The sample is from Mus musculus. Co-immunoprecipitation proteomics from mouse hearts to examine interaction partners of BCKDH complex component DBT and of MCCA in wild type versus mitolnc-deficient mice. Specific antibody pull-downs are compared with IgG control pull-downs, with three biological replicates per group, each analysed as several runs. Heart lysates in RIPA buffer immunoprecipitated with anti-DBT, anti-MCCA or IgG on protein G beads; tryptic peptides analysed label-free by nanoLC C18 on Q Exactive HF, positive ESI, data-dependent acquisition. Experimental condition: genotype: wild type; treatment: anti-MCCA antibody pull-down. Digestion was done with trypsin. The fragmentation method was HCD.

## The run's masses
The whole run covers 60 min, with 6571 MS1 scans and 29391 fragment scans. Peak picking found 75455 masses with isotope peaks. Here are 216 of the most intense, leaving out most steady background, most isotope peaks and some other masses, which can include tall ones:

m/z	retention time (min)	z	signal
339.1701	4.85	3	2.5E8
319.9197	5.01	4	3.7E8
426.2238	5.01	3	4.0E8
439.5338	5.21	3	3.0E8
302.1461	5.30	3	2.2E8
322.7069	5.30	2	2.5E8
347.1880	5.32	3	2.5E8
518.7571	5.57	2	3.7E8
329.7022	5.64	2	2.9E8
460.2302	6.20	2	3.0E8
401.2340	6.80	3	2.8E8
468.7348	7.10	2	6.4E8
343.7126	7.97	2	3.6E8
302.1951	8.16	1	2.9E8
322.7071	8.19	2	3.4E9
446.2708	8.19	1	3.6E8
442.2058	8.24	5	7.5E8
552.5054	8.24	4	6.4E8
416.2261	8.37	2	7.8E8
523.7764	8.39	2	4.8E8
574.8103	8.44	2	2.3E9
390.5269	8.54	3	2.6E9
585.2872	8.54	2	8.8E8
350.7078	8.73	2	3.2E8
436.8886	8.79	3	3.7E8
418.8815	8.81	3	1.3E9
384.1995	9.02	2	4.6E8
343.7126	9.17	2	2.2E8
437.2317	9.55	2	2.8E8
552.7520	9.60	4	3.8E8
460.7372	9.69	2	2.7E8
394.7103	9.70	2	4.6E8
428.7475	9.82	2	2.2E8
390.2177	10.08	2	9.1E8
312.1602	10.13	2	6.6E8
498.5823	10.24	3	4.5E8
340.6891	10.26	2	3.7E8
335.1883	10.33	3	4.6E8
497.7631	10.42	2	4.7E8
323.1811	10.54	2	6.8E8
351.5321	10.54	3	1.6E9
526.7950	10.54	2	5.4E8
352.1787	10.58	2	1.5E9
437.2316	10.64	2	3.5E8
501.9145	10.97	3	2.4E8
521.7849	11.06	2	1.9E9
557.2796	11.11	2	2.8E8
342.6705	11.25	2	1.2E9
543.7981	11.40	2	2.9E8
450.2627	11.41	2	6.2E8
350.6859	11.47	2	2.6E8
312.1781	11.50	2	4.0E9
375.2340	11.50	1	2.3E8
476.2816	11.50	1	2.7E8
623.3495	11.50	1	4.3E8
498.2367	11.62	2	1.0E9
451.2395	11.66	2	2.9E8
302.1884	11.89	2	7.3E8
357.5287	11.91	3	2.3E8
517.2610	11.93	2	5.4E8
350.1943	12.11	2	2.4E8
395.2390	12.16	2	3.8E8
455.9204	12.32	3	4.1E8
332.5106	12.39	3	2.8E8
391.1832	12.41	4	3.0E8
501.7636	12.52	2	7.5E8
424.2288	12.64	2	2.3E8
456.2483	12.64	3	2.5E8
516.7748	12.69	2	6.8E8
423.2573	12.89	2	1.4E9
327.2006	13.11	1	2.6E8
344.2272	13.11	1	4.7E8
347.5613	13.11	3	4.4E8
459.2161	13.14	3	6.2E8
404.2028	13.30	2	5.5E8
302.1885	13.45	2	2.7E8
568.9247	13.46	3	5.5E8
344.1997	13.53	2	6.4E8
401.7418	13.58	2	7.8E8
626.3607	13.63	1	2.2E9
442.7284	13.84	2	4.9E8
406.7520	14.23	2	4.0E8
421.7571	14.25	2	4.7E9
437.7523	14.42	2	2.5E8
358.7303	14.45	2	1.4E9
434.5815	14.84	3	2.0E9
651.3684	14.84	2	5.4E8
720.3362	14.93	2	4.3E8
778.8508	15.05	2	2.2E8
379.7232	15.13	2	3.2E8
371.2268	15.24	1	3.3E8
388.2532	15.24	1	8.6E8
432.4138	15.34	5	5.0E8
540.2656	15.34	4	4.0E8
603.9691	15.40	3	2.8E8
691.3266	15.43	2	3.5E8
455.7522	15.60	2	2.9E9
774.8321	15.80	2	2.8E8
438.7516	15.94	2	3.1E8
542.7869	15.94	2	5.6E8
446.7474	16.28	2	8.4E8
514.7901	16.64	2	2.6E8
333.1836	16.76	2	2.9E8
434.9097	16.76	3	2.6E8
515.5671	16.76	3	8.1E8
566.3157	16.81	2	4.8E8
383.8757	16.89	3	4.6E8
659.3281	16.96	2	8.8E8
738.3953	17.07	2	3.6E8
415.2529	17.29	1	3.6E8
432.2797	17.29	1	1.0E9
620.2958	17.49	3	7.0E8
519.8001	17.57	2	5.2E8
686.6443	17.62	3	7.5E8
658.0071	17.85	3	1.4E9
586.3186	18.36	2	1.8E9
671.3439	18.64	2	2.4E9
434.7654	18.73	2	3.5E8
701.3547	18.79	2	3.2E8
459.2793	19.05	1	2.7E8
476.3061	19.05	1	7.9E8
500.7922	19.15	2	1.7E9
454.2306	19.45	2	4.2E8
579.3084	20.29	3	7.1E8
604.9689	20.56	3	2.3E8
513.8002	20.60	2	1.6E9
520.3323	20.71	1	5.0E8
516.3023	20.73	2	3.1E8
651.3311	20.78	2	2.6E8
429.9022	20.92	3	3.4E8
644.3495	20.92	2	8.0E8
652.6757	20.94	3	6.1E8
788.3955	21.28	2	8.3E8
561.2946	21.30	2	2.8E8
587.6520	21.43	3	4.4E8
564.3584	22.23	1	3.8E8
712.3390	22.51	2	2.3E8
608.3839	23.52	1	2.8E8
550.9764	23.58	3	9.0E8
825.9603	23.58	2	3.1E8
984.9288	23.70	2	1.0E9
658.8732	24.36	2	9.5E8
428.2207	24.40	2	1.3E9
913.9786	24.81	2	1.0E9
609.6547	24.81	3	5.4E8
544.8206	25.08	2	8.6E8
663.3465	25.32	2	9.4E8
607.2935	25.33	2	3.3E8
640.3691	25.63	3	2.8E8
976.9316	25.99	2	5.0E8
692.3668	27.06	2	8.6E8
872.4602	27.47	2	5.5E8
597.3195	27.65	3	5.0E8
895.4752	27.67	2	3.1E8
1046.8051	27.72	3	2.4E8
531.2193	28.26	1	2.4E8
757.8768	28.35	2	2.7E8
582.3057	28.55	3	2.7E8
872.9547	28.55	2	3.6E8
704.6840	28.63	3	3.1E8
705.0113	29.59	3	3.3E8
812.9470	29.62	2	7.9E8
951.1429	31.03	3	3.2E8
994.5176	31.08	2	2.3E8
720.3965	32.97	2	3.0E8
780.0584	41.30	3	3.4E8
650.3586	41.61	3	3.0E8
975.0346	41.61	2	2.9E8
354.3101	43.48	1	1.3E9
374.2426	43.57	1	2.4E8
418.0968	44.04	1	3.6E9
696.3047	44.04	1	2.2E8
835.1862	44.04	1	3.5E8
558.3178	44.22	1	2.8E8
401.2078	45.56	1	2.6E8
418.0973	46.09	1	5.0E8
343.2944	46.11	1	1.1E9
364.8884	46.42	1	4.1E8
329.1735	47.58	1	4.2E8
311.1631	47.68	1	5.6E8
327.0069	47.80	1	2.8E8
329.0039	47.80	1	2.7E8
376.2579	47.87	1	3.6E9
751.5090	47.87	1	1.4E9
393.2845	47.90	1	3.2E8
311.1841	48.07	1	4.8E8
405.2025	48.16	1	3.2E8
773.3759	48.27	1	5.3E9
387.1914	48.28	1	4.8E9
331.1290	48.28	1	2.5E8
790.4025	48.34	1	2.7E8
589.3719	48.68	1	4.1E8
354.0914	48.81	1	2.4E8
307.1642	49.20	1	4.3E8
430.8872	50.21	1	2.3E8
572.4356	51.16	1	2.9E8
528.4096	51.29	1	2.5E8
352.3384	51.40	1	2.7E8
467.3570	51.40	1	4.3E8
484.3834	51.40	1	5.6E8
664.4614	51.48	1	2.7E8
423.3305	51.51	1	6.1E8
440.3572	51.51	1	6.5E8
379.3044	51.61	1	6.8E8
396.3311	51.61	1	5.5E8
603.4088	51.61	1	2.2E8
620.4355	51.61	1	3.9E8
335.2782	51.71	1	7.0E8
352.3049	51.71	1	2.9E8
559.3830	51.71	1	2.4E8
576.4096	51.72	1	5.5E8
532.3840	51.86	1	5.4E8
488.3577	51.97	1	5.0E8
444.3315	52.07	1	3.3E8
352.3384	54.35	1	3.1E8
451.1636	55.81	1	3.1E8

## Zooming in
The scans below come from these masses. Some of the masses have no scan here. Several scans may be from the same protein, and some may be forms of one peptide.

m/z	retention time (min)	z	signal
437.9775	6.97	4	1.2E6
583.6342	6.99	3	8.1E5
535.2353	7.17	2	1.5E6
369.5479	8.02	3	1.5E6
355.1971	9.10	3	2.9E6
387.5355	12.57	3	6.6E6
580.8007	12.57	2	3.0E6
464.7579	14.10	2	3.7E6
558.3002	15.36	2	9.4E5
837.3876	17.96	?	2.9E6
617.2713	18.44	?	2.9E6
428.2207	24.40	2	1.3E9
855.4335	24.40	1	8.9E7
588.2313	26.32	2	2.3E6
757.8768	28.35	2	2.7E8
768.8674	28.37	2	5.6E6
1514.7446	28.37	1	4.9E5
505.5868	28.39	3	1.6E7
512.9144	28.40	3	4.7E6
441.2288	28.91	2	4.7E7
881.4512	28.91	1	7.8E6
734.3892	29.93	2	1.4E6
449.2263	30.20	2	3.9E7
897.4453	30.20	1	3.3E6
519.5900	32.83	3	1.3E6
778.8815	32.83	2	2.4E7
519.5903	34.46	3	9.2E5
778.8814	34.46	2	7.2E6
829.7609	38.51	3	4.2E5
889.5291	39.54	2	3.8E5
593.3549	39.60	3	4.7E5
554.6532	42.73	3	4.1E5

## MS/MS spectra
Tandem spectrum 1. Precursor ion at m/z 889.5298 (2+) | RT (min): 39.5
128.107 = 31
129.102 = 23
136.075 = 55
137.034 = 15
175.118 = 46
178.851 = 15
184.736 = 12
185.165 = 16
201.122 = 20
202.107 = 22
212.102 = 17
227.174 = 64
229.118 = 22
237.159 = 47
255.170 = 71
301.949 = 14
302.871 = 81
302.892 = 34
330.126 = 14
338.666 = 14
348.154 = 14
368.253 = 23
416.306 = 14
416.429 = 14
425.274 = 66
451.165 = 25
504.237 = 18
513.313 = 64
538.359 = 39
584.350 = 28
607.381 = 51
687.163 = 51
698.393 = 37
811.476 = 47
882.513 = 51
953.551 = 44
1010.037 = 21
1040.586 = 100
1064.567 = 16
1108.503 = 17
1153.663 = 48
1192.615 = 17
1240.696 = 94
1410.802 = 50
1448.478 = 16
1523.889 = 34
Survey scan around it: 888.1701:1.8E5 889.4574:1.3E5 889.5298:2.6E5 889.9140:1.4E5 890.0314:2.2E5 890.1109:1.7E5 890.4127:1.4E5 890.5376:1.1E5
Peak annotations: y1+ +R = 175.118; y4+ +PIQ = 513.313; y5+ +A = 584.350; y6+ +N = 698.393; y7+ +L = 811.476; y8+ +A = 882.513; y9+ +A = 953.551; y10+ +S = 1040.586; y11+ +L = 1153.663; y12+ +S = 1240.696; y14+ +GL = 1410.802; y15+ +L = 1523.889; b2+ +(ac)-LV = 255.170; b3+ +L = 368.253; b4+ +G = 425.274; b5+ +L = 538.359; b2-H2O+ = 237.159; b6-H2O+ = 607.381; a1+ = 128.107; a2+ = 227.174; int LS = 201.122
Peptide candidates:
* (ac)-LVLGLSLSAALNAPIQR, 85%

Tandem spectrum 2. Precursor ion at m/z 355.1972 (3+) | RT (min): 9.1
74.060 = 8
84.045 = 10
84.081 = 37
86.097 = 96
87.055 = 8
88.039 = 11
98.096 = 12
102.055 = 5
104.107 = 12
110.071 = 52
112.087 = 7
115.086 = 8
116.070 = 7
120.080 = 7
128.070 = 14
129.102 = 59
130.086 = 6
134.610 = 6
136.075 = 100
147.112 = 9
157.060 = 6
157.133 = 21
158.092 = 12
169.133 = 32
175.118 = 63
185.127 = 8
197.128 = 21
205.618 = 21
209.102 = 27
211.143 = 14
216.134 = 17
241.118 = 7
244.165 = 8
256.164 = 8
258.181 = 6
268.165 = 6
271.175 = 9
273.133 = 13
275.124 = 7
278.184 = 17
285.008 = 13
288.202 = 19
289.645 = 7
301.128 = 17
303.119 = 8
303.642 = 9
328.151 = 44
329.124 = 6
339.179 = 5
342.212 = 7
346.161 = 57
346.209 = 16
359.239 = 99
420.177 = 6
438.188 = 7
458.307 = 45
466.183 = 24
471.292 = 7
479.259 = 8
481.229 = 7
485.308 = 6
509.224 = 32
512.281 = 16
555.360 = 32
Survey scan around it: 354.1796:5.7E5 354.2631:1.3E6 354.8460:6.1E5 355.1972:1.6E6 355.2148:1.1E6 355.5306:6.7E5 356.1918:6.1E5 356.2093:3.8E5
Peak annotations: y1+ +R = 175.118; y2+ +L = 288.202; y3+ +A = 359.239; y4+ +V = 458.307; y5+ +P = 555.360; y5++ = 278.184; b2+ +AH = 209.102; b3+ +H = 346.161; b4+ +Y = 509.224; b5++ +P = 303.642; y1-NH3+ = 158.092; y2-NH3+ = 271.175; y3-NH3+ = 342.212; b3-H2O+ = 328.151; a4+ = 481.229; int AL-CO = 157.133; int PV-CO = 169.133; int AL = 185.127; int PV = 197.128; int PVA = 268.165; int HY-CO = 273.133; int HH = 275.124; int HY = 301.128; int HHY = 438.188; immonium L/I = 86.097; immonium H = 110.071; immonium R-NH3 = 112.087; immonium Y = 136.075
Peptide candidates:
* AHHYPVALR, 99%

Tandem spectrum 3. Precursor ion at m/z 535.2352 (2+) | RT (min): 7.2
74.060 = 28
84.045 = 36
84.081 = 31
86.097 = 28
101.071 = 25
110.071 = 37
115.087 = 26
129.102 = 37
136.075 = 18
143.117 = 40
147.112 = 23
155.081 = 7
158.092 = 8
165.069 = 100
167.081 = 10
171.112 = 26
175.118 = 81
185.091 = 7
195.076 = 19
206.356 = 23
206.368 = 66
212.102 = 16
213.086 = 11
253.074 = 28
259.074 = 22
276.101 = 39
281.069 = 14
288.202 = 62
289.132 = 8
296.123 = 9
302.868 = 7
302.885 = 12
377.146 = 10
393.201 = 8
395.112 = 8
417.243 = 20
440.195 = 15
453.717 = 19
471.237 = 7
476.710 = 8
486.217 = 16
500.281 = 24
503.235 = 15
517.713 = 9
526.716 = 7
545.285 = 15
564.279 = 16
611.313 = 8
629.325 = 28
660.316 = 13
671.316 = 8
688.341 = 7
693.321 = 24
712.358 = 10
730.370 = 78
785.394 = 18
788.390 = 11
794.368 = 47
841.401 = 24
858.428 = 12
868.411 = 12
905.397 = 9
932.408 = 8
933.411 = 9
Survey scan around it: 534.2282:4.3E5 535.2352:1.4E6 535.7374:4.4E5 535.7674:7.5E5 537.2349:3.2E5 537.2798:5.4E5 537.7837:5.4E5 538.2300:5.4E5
Peak annotations: y1+ +R = 175.118; y2+ +L = 288.202; y3+ +E = 417.243; y4+ +M(ox) = 564.279; y5+ +E = 693.321; y6+ +T = 794.368; b2+ +M(ox)Q = 276.101; b3+ +T = 377.146; y1-NH3+ = 158.092; y4-CH4SO+ = 500.281; y5-CH4SO+ = 629.325; y6-CH4SO+ = 730.370; y7-CH4SO+ = 858.428; y7-NH3+ = 905.397; b2-CH4SO+ = 212.102; b2-NH3+ = 259.074; prec-CH4SO++ = 503.235; prec-NH3++ = 526.716; immonium T = 74.060; immonium E-H2O = 84.045; immonium L/I = 86.097; immonium Q = 101.071
Peptide candidates:
* M(ox)QTEM(ox)ELR, 99%

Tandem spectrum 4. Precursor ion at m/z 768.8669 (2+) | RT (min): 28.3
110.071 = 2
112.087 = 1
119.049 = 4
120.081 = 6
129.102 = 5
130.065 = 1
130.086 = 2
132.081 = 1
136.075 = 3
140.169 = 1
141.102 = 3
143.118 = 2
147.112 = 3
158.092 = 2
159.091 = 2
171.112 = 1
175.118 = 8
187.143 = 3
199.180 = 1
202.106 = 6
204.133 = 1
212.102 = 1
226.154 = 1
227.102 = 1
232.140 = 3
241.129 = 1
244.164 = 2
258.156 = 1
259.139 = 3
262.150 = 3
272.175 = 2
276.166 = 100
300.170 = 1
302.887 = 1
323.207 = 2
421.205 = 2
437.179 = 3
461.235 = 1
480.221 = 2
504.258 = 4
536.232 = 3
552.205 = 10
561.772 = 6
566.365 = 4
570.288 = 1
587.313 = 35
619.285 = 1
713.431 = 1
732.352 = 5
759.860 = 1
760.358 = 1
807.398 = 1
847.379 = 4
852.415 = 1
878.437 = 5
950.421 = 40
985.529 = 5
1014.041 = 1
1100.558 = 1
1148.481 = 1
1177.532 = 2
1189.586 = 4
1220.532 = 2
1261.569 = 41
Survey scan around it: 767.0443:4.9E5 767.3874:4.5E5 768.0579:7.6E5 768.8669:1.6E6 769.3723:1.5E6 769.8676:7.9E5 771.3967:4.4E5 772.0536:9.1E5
Peak annotations: y1+ +R = 175.118; y2+ +T = 276.166; y5+ +PVD = 587.313; y9+ = 985.529; y10+ +D = 1100.558; y11++ +D(na) = 619.285; b2+ +LW = 300.170; b3+ +D(na) = 437.179; b4+ +D = 552.205; b8+ = 950.421; b11+ +PVD = 1261.569; y1-NH3+ = 158.092; y2-H2O+ = 258.156; y2-NH3+ = 259.139; y5-NH3+ = 570.288; y11-NH3+ = 1220.532; a2+ = 272.175; prec-H2O++ = 759.860; prec-NH3++ = 760.358; int GI-CO = 143.118; int GI = 171.112; immonium R-NH3 = 112.087; immonium W = 159.091
Peptide candidates:
* LWDDGIIDPVDTR plus a sodium ion in place of a proton (+21.982 Da), site not determined, 90%

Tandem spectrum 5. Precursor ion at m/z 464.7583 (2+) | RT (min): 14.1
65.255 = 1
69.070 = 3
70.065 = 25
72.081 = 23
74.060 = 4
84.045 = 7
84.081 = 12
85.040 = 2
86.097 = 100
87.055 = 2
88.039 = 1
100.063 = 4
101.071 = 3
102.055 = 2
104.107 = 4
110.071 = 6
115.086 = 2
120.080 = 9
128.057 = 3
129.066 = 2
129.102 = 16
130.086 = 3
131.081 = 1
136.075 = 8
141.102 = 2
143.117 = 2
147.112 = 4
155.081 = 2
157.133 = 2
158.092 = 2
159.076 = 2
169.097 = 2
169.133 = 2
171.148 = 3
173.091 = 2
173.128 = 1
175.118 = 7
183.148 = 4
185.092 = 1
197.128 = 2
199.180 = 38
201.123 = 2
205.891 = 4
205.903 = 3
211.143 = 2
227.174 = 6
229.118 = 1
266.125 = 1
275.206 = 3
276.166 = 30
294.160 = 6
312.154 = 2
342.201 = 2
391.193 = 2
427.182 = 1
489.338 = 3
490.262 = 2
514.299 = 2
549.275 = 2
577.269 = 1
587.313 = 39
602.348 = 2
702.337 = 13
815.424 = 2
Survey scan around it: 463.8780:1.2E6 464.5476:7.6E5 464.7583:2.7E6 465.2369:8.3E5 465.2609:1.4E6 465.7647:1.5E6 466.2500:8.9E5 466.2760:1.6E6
Compared with scan 4, the neutral mass is about 608.22 Da lighter. Shared peaks include scan 4's y1+, y2+ and y5+. Moved by the same mass: scan 4's b8+ to 342.201 (b3+ here).
Peak annotations: y1+ +R = 175.118; y2+ +T = 276.166; y3+ +D = 391.193; y4+ +V = 490.262; y5+ +P = 587.313; y5++ = 294.160; y6+ +D = 702.337; y7+ +I = 815.424; b2+ +II = 227.174; b3+ +D = 342.201; y1-NH3+ = 158.092; a2+ = 199.180; int PV-CO = 169.133; int PV = 197.128; int ID-CO = 201.123; int ID = 229.118; int DPV = 312.154; int DPVD = 427.182; immonium P = 70.065; immonium V = 72.081; immonium T = 74.060; immonium L/I = 86.097; immonium D = 88.039
Peptide candidates:
* IIDPVDTR, 99%

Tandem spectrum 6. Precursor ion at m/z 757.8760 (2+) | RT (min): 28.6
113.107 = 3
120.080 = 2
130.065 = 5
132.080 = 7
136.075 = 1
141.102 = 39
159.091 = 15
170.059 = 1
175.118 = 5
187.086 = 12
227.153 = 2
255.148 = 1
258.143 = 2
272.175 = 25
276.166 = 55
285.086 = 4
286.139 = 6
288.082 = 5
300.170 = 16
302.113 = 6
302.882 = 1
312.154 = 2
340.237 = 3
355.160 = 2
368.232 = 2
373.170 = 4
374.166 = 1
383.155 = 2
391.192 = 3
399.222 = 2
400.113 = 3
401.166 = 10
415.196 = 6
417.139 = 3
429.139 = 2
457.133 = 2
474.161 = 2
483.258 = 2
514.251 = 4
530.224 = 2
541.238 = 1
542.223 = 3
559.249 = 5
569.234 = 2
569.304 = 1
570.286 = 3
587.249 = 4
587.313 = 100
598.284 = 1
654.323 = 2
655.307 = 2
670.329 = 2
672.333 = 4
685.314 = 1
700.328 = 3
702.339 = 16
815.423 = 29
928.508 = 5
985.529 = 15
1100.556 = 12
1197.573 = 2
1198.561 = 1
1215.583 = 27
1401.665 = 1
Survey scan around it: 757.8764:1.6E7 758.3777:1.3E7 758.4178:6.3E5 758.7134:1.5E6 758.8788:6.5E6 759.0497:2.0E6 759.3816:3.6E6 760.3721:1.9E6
Relative to scan 4, this peptide measures about 21.98 Da lighter. The peaks in common include scan 4's b2+, y1+, y2+, y5+, y9+ and y10+. Moved by the same mass: scan 4's b3+ to 415.196, b4+ to 530.224.
Peak annotations: y1+ +R = 175.118; y2+ +T = 276.166; y3+ +D = 391.192; y5+ +PV = 587.313; y6+ +D = 702.339; y7+ +I = 815.423; y8+ +I = 928.508; y9+ +G = 985.529; y10+ +D = 1100.556; y11+ +D = 1215.583; y12+ +W = 1401.665; b2+ +LW = 300.170; b3+ +D = 415.196; b4+ +D = 530.224; b5+ +G = 587.249; b6+ +I = 700.328; y3-NH3+ = 374.166; y5-H2O+ = 569.304; y5-NH3+ = 570.286; y6-NH3+ = 685.314; y11-H2O+ = 1197.573; y11-NH3+ = 1198.561; b5-H2O+ = 569.234; a2+ = 272.175; a5+ = 559.249; a6+ = 672.333; int DGI = 286.139; int DDG = 288.082; int WD = 302.113; int DPV = 312.154; int DGII = 399.222; int DDGI = 401.166; int WDD = 417.139; int WDDG = 474.161; immonium W = 159.091
Peptide candidates:
* LWDDGIIDPVDTR, 99%

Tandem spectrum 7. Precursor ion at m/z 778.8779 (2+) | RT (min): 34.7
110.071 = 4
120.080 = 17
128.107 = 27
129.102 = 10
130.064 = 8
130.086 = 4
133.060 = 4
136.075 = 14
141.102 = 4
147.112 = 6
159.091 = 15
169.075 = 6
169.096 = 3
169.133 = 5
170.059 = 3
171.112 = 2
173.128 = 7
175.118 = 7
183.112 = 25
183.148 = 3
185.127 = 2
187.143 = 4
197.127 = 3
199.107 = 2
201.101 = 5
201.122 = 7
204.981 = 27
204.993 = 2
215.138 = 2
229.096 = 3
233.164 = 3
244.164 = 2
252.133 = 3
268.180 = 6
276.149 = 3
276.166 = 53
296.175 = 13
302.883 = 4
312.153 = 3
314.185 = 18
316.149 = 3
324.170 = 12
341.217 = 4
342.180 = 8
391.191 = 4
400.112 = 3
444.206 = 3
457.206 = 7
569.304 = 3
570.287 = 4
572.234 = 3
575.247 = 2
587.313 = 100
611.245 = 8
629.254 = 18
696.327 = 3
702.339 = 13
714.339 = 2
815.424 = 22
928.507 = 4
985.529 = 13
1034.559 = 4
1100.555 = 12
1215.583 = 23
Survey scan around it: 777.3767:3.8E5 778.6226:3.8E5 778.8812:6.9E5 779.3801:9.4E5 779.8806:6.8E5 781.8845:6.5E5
Against scan 6, this peptide measures about 42.00 Da heavier. The peaks in common include that scan's y3+, y5+, y6+, y7+, y8+, y9+, y10+ and y11+. Moved by the same mass: that scan's b2+ to 342.180, b3+ to 457.206, b4+ to 572.234, b5+ to 629.254.
Peak annotations: y1+ +R = 175.118; y2+ +T = 276.166; y3+ +D = 391.191; y5+ +PV = 587.313; y6+ +D = 702.339; y7+ +I = 815.424; y8+ +I = 928.507; y9+ +G = 985.529; y10+ +D = 1100.555; y11+ +D = 1215.583; b2+ +(ac)-LW = 342.180; b3+ +D = 457.206; b4+ +D = 572.234; b5+ +G = 629.254; y5-H2O+ = 569.304; y5-NH3+ = 570.287; b2-H2O+ = 324.170; b5-H2O+ = 611.245; a1+ = 128.107; a2+ = 314.185; int PV-CO = 169.133; int GI = 171.112; int PV = 197.127; int DPV = 312.153; int VDT = 316.149; immonium W = 159.091
Peptide candidates:
* (ac)-LWDDGIIDPVDTR, 85%

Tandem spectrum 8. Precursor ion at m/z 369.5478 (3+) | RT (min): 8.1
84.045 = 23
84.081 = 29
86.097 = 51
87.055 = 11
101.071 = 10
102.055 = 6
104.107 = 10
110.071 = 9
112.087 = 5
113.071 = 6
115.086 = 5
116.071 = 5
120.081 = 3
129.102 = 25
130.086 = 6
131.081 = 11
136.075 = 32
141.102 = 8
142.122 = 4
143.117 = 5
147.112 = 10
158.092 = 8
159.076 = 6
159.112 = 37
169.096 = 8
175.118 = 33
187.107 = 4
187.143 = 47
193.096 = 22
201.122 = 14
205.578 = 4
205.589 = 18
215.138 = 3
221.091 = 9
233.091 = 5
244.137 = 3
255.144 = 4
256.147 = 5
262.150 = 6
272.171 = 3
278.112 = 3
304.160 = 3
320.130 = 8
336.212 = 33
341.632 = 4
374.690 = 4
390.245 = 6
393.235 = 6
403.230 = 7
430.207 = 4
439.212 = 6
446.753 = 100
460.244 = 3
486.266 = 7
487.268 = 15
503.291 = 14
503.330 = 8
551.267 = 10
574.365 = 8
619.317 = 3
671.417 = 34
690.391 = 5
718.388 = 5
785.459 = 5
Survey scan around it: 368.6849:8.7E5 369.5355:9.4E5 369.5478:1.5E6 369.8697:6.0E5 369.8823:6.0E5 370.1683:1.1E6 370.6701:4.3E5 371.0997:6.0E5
Peak annotations: y1+ +R = 175.118; y2+ +S = 262.150; y3+ +K = 390.245; y4+ +L = 503.330; y5+ +A = 574.365; y6+ +P = 671.417; y6++ = 336.212; y7+ +N = 785.459; y7++ = 393.235; y1-NH3+ = 158.092; y2-H2O+ = 244.137; immonium K-NH3 = 84.081; immonium L/I = 86.097; immonium N = 87.055; immonium R-NH3 = 112.087; immonium Y = 136.075
Peptide candidates:
* RYNPALKSR isolated at M+2, 99%

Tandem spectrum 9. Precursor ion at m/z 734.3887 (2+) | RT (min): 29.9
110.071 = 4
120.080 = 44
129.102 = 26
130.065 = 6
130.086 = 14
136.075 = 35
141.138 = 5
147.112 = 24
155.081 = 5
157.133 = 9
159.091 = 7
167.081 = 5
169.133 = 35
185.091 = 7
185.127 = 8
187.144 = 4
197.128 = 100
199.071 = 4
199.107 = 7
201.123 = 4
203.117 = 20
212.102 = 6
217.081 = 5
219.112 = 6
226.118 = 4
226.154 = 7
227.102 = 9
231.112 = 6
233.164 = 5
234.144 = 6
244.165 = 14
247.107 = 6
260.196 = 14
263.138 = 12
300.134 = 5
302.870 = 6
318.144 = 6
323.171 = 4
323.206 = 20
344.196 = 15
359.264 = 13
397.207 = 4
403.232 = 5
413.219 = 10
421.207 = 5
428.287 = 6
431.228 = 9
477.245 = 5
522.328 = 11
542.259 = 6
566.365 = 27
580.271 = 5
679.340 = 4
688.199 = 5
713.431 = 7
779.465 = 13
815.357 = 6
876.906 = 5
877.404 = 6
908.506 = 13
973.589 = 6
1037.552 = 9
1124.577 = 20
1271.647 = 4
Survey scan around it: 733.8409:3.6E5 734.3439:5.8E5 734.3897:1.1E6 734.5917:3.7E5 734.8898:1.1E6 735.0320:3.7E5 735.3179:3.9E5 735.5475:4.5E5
Peak annotations: y1+ +K = 147.112; y2+ +L = 260.196; y3+ +V = 359.264; y4+ +Y = 522.328; y7+ +GSL = 779.465; y8+ +E = 908.506; y9+ +E = 1037.552; y10+ +S = 1124.577; y11+ +F = 1271.647; b2+ +(+26)-LG = 197.128; b3+ +F = 344.196; b4+ +S = 431.228; y1-H2O+ = 129.102; y1-NH3+ = 130.086; b4-H2O+ = 413.219; b5-H2O+ = 542.259; b8-H2O+ = 815.357; a2+ = 169.133; a4+ = 403.232; int SE-H2O = 199.071; int SL = 201.123; int SE = 217.081; int YV = 263.138; int GSLY = 421.207; immonium F = 120.080; immonium Y = 136.075
Peptide candidates:
* (+26)-LGFSEEGSLYVLK, 85%

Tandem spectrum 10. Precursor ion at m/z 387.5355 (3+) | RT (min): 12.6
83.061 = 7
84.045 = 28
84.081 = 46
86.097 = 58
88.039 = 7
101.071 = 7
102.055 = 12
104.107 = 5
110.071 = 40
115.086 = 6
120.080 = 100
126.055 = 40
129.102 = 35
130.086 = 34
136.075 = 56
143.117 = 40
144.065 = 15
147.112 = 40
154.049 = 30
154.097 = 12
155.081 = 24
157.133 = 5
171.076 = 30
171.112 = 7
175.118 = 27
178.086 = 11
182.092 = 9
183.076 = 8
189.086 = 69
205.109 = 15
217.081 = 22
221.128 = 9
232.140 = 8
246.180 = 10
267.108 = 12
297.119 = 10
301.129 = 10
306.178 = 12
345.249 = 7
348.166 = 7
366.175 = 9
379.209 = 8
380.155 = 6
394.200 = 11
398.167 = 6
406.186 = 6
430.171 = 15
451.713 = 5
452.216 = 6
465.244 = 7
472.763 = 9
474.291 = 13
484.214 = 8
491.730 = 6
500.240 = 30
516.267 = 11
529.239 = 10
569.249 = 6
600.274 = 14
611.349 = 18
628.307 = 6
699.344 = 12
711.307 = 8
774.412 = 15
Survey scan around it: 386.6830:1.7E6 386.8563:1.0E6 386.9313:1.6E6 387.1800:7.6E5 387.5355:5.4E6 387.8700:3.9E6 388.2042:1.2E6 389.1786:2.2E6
Peak annotations: y1+ +K = 147.112; y2+ +V = 246.180; y3+ +V = 345.249; y4+ +E = 474.291; y5+ +H = 611.349; y5++ = 306.178; y6+ +Y = 774.412; y8++ +GL = 472.763; b2+ +SE = 217.081; y1-H2O+ = 129.102; y1-NH3+ = 130.086; a2+ = 189.086; int HEV-H2O = 348.166; int HEV = 366.175; int YHE = 430.171; int HEVV = 465.244; int YHEV = 529.239; immonium E-H2O = 84.045; immonium K-NH3 = 84.081; immonium L/I = 86.097; immonium E = 102.055; immonium H = 110.071; immonium Y = 136.075
Peptide candidates:
* SEGLYHEVVK, 99%

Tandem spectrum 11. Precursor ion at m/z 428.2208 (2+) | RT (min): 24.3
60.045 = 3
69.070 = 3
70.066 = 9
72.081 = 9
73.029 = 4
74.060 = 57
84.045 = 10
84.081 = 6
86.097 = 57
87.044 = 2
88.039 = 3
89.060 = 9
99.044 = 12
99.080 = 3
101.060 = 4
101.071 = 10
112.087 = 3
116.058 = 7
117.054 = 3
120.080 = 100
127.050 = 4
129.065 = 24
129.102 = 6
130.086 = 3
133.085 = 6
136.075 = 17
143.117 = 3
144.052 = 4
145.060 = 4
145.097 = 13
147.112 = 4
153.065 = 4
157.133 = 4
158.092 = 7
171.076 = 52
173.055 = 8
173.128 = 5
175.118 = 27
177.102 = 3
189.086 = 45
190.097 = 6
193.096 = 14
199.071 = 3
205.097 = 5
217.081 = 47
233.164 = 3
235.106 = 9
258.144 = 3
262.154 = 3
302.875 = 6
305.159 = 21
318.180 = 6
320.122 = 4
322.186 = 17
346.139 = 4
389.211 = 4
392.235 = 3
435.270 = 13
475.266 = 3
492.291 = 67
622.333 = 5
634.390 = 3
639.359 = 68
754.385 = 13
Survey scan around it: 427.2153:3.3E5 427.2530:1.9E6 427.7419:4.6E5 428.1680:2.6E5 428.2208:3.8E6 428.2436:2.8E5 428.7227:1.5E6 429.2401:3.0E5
Peak annotations: y1+ +R = 175.118; y2+ +F = 322.186; y3+ +I = 435.270; y4+ +G = 492.291; y5+ +F = 639.359; y6+ +D = 754.385; b2+ +TD = 217.081; y1-NH3+ = 158.092; y2-NH3+ = 305.159; y4-NH3+ = 475.266; y5-NH3+ = 622.333; b2-H2O+ = 199.071; b3-H2O+ = 346.139; a1+ = 74.060; a2+ = 189.086; int FG-CO = 177.102; int FG = 205.097; int FGI = 318.180; int DFG = 320.122; immonium L/I = 86.097; immonium D = 88.039; immonium R-NH3 = 112.087; immonium F = 120.080
Peptide candidates:
* TDFGIFR, 99%

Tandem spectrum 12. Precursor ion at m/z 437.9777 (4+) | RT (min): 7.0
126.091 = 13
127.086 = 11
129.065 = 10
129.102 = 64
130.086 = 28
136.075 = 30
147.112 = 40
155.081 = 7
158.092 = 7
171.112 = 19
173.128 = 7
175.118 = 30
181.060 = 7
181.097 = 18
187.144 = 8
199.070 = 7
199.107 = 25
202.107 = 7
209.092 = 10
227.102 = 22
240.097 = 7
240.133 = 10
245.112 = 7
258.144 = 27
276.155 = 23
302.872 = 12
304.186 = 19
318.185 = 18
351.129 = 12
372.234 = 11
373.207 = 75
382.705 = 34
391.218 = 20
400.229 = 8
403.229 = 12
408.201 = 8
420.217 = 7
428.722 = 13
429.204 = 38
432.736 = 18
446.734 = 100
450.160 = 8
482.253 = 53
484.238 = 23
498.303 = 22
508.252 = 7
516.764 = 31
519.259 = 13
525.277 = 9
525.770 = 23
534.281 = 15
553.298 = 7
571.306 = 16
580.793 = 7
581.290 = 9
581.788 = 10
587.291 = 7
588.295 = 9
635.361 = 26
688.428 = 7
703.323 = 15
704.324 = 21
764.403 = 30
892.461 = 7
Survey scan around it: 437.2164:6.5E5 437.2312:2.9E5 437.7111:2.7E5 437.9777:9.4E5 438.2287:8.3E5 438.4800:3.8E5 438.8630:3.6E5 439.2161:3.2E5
Peak annotations: y1+ +K = 147.112; y2+ +E = 276.155; y3+ +P = 373.207; y5+ +PT = 571.306; b4+ = 498.303; b5+ +H = 635.361; b5++ = 318.185; b6+ +E = 764.403; b6++ = 382.705; b7+ +Q = 892.461; b7++ = 446.734; b8++ +A = 482.253; b9++ +S = 525.770; y1-H2O+ = 129.102; y1-NH3+ = 130.086; y2-H2O+ = 258.144; y5-H2O+ = 553.298; y8-H2O++ = 420.217; b2-NH3++ = 127.086; b9-H2O++ = 516.764; b10-H2O++ = 580.793; b10-NH3++ = 581.290; int PT-CO = 171.112; int PT-H2O = 181.097; int PT = 199.107; int PE-H2O = 209.092; int PE = 227.102; b10-NH3++ isotope = 581.788
Peptide candidates:
* LRVEHEQASQPTPEK, 99%

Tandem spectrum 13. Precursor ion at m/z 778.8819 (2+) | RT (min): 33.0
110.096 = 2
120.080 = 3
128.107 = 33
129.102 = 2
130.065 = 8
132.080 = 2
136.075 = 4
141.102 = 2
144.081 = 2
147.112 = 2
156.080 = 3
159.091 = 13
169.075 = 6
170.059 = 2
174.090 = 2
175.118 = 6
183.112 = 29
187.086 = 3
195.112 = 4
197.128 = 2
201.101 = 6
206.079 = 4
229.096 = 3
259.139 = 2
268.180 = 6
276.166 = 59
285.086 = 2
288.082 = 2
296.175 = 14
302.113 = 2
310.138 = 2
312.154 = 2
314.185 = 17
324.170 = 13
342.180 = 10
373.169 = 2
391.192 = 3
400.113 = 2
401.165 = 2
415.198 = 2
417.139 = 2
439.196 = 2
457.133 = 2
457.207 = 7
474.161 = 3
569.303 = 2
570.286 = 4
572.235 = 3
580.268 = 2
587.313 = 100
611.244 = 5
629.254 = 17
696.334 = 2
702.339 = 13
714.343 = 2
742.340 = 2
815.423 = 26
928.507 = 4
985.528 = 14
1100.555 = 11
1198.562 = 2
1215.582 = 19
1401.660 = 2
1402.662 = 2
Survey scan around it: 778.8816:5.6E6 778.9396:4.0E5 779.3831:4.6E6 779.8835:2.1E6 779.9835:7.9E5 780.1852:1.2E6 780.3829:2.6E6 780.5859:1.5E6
The same precursor as scan 7, but 2 min earlier. Recurring here: scan 7's y3+, y5+, y6+, y7+, y8+, y9+, y10+ and y11+.
Peak annotations: y1+ +R = 175.118; y2+ +T = 276.166; y3+ +D = 391.192; y5+ +PV = 587.313; y6+ +D = 702.339; y7+ +I = 815.423; y8+ +I = 928.507; y9+ +G = 985.528; y10+ +D = 1100.555; y11+ +D = 1215.582; y12+ +W = 1401.660; b2+ +(ac)-LW = 342.180; b3+ +D = 457.207; b4+ +D = 572.235; b5+ +G = 629.254; b6+ +I = 742.340; y2-NH3+ = 259.139; y5-H2O+ = 569.303; y5-NH3+ = 570.286; y11-NH3+ = 1198.562; b2-H2O+ = 324.170; b3-H2O+ = 439.196; b5-H2O+ = 611.244; a1+ = 128.107; a2+ = 314.185; a6+ = 714.343; int PV = 197.128; int DDG = 288.082; int WD = 302.113; int DPV = 312.154; int DDGI = 401.165; int WDD = 417.139; int WDDG = 474.161; immonium W = 159.091; y12+ isotope = 1402.662
Peptide candidates:
* (ac)-LWDDGIIDPVDTR, 85%

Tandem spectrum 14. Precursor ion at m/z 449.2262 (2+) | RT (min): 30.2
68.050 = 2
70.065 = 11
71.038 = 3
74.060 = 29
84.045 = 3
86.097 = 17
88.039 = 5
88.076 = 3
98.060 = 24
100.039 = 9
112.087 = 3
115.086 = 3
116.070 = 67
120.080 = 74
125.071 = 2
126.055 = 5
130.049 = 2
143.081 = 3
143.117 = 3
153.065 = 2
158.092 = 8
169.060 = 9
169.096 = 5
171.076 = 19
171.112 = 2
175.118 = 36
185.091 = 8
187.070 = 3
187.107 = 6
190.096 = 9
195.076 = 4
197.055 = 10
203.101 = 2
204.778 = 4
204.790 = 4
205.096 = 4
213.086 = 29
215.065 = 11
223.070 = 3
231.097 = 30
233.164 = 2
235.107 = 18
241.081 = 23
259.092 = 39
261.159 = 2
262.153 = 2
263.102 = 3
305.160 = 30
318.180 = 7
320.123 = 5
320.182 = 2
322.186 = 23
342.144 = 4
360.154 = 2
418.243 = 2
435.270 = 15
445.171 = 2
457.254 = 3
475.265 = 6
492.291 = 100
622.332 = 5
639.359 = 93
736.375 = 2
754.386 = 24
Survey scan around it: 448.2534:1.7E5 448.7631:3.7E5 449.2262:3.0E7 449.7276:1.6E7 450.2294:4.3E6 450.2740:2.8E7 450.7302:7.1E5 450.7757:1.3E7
Relative to scan 11, this peptide measures about 42.01 Da heavier. The peaks in common include that scan's y1+, y2+, y3+, y4+, y5+ and y6+. Moved by the same mass: that scan's b2+ to 259.092.
Peak annotations: y1+ +R = 175.118; y2+ +F = 322.186; y3+ +I = 435.270; y4+ +G = 492.291; y5+ +F = 639.359; y5++ = 320.182; y6+ +D = 754.386; b2+ +(ac)-TD = 259.092; y1-NH3+ = 158.092; y2-NH3+ = 305.160; y3-NH3+ = 418.243; y4-NH3+ = 475.265; y5-NH3+ = 622.332; y6-H2O+ = 736.375; b2-H2O+ = 241.081; b4-H2O+ = 445.171; a1+ = 116.070; a2+ = 231.097; int GI-CO = 143.117; int GI = 171.112; int FG = 205.096; int IF-CO = 233.164; int DF-CO = 235.107; int IF = 261.159; int DF = 263.102; int FGI = 318.180; int DFG = 320.123; immonium T = 74.060; immonium L/I = 86.097; immonium D = 88.039; immonium R-NH3 = 112.087; immonium F = 120.080
Peptide candidates:
* (ac)-TDFGIFR, 90%

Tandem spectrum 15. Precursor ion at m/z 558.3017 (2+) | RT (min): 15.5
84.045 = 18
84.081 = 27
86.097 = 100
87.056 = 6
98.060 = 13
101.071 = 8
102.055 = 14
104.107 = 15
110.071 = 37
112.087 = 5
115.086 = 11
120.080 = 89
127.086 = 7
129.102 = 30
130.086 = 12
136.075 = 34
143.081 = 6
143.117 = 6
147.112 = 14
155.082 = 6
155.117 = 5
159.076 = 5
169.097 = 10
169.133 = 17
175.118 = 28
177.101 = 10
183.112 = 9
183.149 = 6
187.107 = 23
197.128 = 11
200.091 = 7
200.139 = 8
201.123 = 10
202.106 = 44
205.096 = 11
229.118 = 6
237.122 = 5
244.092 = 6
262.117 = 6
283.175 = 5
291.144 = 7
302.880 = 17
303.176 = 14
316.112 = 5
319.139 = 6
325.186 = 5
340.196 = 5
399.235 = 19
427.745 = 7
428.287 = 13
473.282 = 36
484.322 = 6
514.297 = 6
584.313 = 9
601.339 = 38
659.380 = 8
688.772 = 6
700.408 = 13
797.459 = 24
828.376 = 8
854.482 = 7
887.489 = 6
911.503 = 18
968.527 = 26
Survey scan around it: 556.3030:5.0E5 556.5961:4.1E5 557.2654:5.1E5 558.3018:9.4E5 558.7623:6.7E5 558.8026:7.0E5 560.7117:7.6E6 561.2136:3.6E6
Peak annotations: y1+ +R = 175.118; y2+ +Q = 303.176; y4+ +GL = 473.282; y5+ +Q = 601.339; y6+ +V = 700.408; y7+ +P = 797.459; y7++ = 399.235; y8+ +G = 854.482; y8++ = 427.745; y9+ +G = 911.503; y10+ +G = 968.527; b2+ +FG = 205.096; b3+ +G = 262.117; b4+ +G = 319.139; y5-NH3+ = 584.313; a2+ = 177.101; a4+ = 291.144; int GP-CO = 127.086; int GP = 155.082; int PV-CO = 169.133; int PV = 197.128; int PVQ = 325.186; immonium Q-NH3 = 84.045; immonium L/I = 86.097; immonium Q = 101.071; immonium R-NH3 = 112.087; immonium F = 120.080
Peptide candidates:
* FGGGPVQGLQR, 99%

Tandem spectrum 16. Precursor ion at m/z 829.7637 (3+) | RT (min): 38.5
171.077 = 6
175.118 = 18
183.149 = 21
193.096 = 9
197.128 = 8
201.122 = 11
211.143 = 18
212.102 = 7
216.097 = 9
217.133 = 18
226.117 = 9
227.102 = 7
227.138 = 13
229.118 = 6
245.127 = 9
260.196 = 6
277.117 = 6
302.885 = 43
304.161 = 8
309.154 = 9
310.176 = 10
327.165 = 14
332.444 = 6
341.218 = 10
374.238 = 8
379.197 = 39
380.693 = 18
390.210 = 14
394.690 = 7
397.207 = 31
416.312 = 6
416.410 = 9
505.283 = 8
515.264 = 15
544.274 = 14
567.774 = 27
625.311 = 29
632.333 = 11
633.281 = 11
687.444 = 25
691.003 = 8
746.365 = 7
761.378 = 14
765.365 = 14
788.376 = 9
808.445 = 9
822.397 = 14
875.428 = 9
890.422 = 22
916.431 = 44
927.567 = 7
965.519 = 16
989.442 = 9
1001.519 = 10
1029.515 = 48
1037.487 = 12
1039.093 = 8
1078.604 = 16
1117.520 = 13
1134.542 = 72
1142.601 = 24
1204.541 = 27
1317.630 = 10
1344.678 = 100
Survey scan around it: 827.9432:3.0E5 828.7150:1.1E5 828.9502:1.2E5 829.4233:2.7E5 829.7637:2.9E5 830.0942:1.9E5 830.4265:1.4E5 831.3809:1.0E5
Peak annotations: y1+ +R = 175.118; y3+ +SQ = 390.210; y5+ +LE = 632.333; y6+ +E = 761.378; y7+ +E = 890.422; y8+ +F = 1037.487; y9+ +P = 1134.542; y9++ = 567.774; y11+ +PL = 1344.678; b6+ = 625.311; b7+ +Y = 788.376; b7++ = 394.690; b8+ +Q = 916.431; b9+ +L = 1029.515; b9++ = 515.264; b10+ +L = 1142.601; y9-NH3+ = 1117.520; b9-CH4SO+ = 965.519; b10-CH4SO+ = 1078.604; a9+ = 1001.519; int LP-CO = 183.149; int LP = 211.143; int SQ = 216.097; int PF-CO = 217.133; int PF = 245.127; int FE = 277.117
Peptide candidates:
* HLGLM(ox)GYQLLPLPFEELESQR isolated at M+1, 98%

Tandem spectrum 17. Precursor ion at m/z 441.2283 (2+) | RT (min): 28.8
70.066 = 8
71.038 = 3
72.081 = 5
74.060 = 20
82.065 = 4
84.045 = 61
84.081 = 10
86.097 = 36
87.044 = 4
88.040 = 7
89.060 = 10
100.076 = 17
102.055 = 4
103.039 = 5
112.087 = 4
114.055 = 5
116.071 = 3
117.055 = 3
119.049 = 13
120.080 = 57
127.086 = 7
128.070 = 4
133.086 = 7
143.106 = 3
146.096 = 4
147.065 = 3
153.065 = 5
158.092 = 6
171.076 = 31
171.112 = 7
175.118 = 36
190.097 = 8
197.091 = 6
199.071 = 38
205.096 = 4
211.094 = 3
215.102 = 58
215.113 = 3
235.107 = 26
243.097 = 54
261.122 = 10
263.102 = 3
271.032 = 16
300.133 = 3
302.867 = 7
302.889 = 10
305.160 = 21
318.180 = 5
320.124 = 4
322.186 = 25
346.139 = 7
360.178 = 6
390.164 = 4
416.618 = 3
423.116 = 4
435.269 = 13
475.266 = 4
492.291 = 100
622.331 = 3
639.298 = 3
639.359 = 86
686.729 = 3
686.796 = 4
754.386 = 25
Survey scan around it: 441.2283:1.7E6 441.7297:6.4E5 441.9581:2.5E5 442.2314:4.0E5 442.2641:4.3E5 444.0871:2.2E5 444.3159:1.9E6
Against scan 11, this peptide measures about 26.01 Da heavier. Shared peaks include that scan's y1+, y2+, y3+, y4+, y5+ and y6+. Moved by the same mass: that scan's b2+ to 243.097.
Peak annotations: y1+ +R = 175.118; y2+ +F = 322.186; y3+ +I = 435.269; y4+ +G = 492.291; y5+ +F = 639.359; y6+ +D = 754.386; b1+ +(+26)-T = 128.070; b2+ +D = 243.097; b3+ +F = 390.164; y1-NH3+ = 158.092; y2-NH3+ = 305.160; y4-NH3+ = 475.266; y5-NH3+ = 622.331; a1+ = 100.076; a2+ = 215.102; int GI = 171.112; int FG = 205.096; int DF-CO = 235.107; int DF = 263.102; int FGI = 318.180; int DFG = 320.124; immonium T = 74.060; immonium L/I = 86.097; immonium D = 88.040; immonium R-NH3 = 112.087; immonium F = 120.080
Peptide candidates:
* (+26)-TDFGIFR, 85%

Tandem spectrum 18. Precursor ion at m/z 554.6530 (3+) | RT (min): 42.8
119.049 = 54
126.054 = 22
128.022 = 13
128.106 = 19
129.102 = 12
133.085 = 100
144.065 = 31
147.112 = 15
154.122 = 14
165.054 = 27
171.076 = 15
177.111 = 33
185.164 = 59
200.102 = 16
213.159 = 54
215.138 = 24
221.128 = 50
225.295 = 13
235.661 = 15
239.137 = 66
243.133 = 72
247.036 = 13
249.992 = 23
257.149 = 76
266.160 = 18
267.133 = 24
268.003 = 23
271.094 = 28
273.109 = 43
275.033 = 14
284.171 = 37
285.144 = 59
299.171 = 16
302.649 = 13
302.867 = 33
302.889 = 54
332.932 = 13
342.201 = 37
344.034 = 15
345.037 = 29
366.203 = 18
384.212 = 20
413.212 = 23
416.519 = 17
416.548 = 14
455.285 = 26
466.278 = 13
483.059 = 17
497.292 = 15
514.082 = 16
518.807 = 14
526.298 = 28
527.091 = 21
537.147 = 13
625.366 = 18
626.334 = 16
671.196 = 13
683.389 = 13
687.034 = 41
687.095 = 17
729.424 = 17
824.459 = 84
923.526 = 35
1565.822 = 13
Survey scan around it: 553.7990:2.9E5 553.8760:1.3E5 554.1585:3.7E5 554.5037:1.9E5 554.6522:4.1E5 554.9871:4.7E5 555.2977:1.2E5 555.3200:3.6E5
Peak annotations: y1+ +K = 147.112; y2+ +H = 284.171; y3+ +E = 413.212; y4+ +L = 526.298; y5+ +V = 625.366; y7+ +AQ = 824.459; y8+ +V = 923.526; y9++ +L = 518.807; b2+ +(ac)-EI = 285.144; b3+ +V = 384.212; b4+ +L = 497.292; b5+ +E = 626.334; y1-H2O+ = 129.102; y2-H2O+ = 266.160; b2-H2O+ = 267.133; b3-H2O+ = 366.203; a1+ = 144.065; a2+ = 257.149; int VAQ = 299.171; int VLE = 342.201; int IVLE = 455.285
Peptide candidates:
* (ac)-EIVLELVAQVLEHK, 70%

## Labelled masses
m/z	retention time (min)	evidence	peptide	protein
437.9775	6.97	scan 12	LRVEHEQASQPTPEK	Dtna
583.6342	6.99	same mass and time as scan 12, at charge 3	LRVEHEQASQPTPEK	Dtna
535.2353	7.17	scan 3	M(ox)QTEM(ox)ELR	Smyd1
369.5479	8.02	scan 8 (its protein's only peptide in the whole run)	RYNPALKSR isolated at M+2	Anti-human Fc gamma receptor III 3G8 gamma heavy chain variable region (Q811U5) (rests on one peptide)
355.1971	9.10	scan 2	AHHYPVALR	Fastk
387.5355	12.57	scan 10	SEGLYHEVVK	Smyd1
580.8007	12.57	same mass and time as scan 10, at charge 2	SEGLYHEVVK	Smyd1
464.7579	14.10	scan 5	IIDPVDTR	Mccc2
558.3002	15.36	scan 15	FGGGPVQGLQR	Fastk
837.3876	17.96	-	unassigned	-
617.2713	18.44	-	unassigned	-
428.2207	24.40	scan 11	TDFGIFR	Mccc2
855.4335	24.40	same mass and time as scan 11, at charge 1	TDFGIFR	Mccc2
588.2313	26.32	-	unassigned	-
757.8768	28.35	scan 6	LWDDGIIDPVDTR	Mccc2
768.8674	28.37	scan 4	LWDDGIIDPVDTR with a sodium ion in place of a proton (+21.982 Da); the site is not settled	Mccc2
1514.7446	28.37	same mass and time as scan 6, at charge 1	LWDDGIIDPVDTR	Mccc2
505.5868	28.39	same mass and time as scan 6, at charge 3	LWDDGIIDPVDTR	Mccc2
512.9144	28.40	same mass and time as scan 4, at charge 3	LWDDGIIDPVDTR with a sodium ion in place of a proton (+21.982 Da); the site is not settled	Mccc2
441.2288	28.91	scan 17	(+26)-TDFGIFR	Mccc2
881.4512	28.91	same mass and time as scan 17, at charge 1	(+26)-TDFGIFR	Mccc2
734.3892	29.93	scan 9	(+26)-LGFSEEGSLYVLK	Casq2
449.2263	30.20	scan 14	(ac)-TDFGIFR	Mccc2
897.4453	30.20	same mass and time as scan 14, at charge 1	(ac)-TDFGIFR	Mccc2
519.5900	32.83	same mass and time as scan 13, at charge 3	(ac)-LWDDGIIDPVDTR	Mccc2
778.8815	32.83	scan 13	(ac)-LWDDGIIDPVDTR	Mccc2
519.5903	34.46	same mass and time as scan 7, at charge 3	(ac)-LWDDGIIDPVDTR	Mccc2
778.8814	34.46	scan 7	(ac)-LWDDGIIDPVDTR	Mccc2
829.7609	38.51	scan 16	HLGLM(ox)GYQLLPLPFEELESQR isolated at M+1	Fastk
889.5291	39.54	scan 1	(ac)-LVLGLSLSAALNAPIQR	Mccc2
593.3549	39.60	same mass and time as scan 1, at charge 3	(ac)-LVLGLSLSAALNAPIQR	Mccc2
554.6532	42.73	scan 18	(ac)-EIVLELVAQVLEHK (uncertain)	Casq2, if the peptide is right

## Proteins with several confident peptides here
- Scans 1, 4, 5, 6, 7, 11, 13, 14 and 17: 4 peptides of Methylcrotonoyl-CoA carboxylase beta chain, mitochondrial (Mccc2, Q3ULD5). These scans cover residues 526-562 of its 563 residues.
- Scans 2, 15 and 16: 3 peptides of Fas-activated serine/threonine kinase (Fastk, Q9JIX9). These scans cover residues 39-49, 73-81 and 466-486 of its 511 residues.
- Scans 3 and 10: 2 peptides of Histone-lysine N-methyltransferase Smyd1 (Smyd1, P97443). These scans cover residues 321-330 and 442-449 of its 490 residues.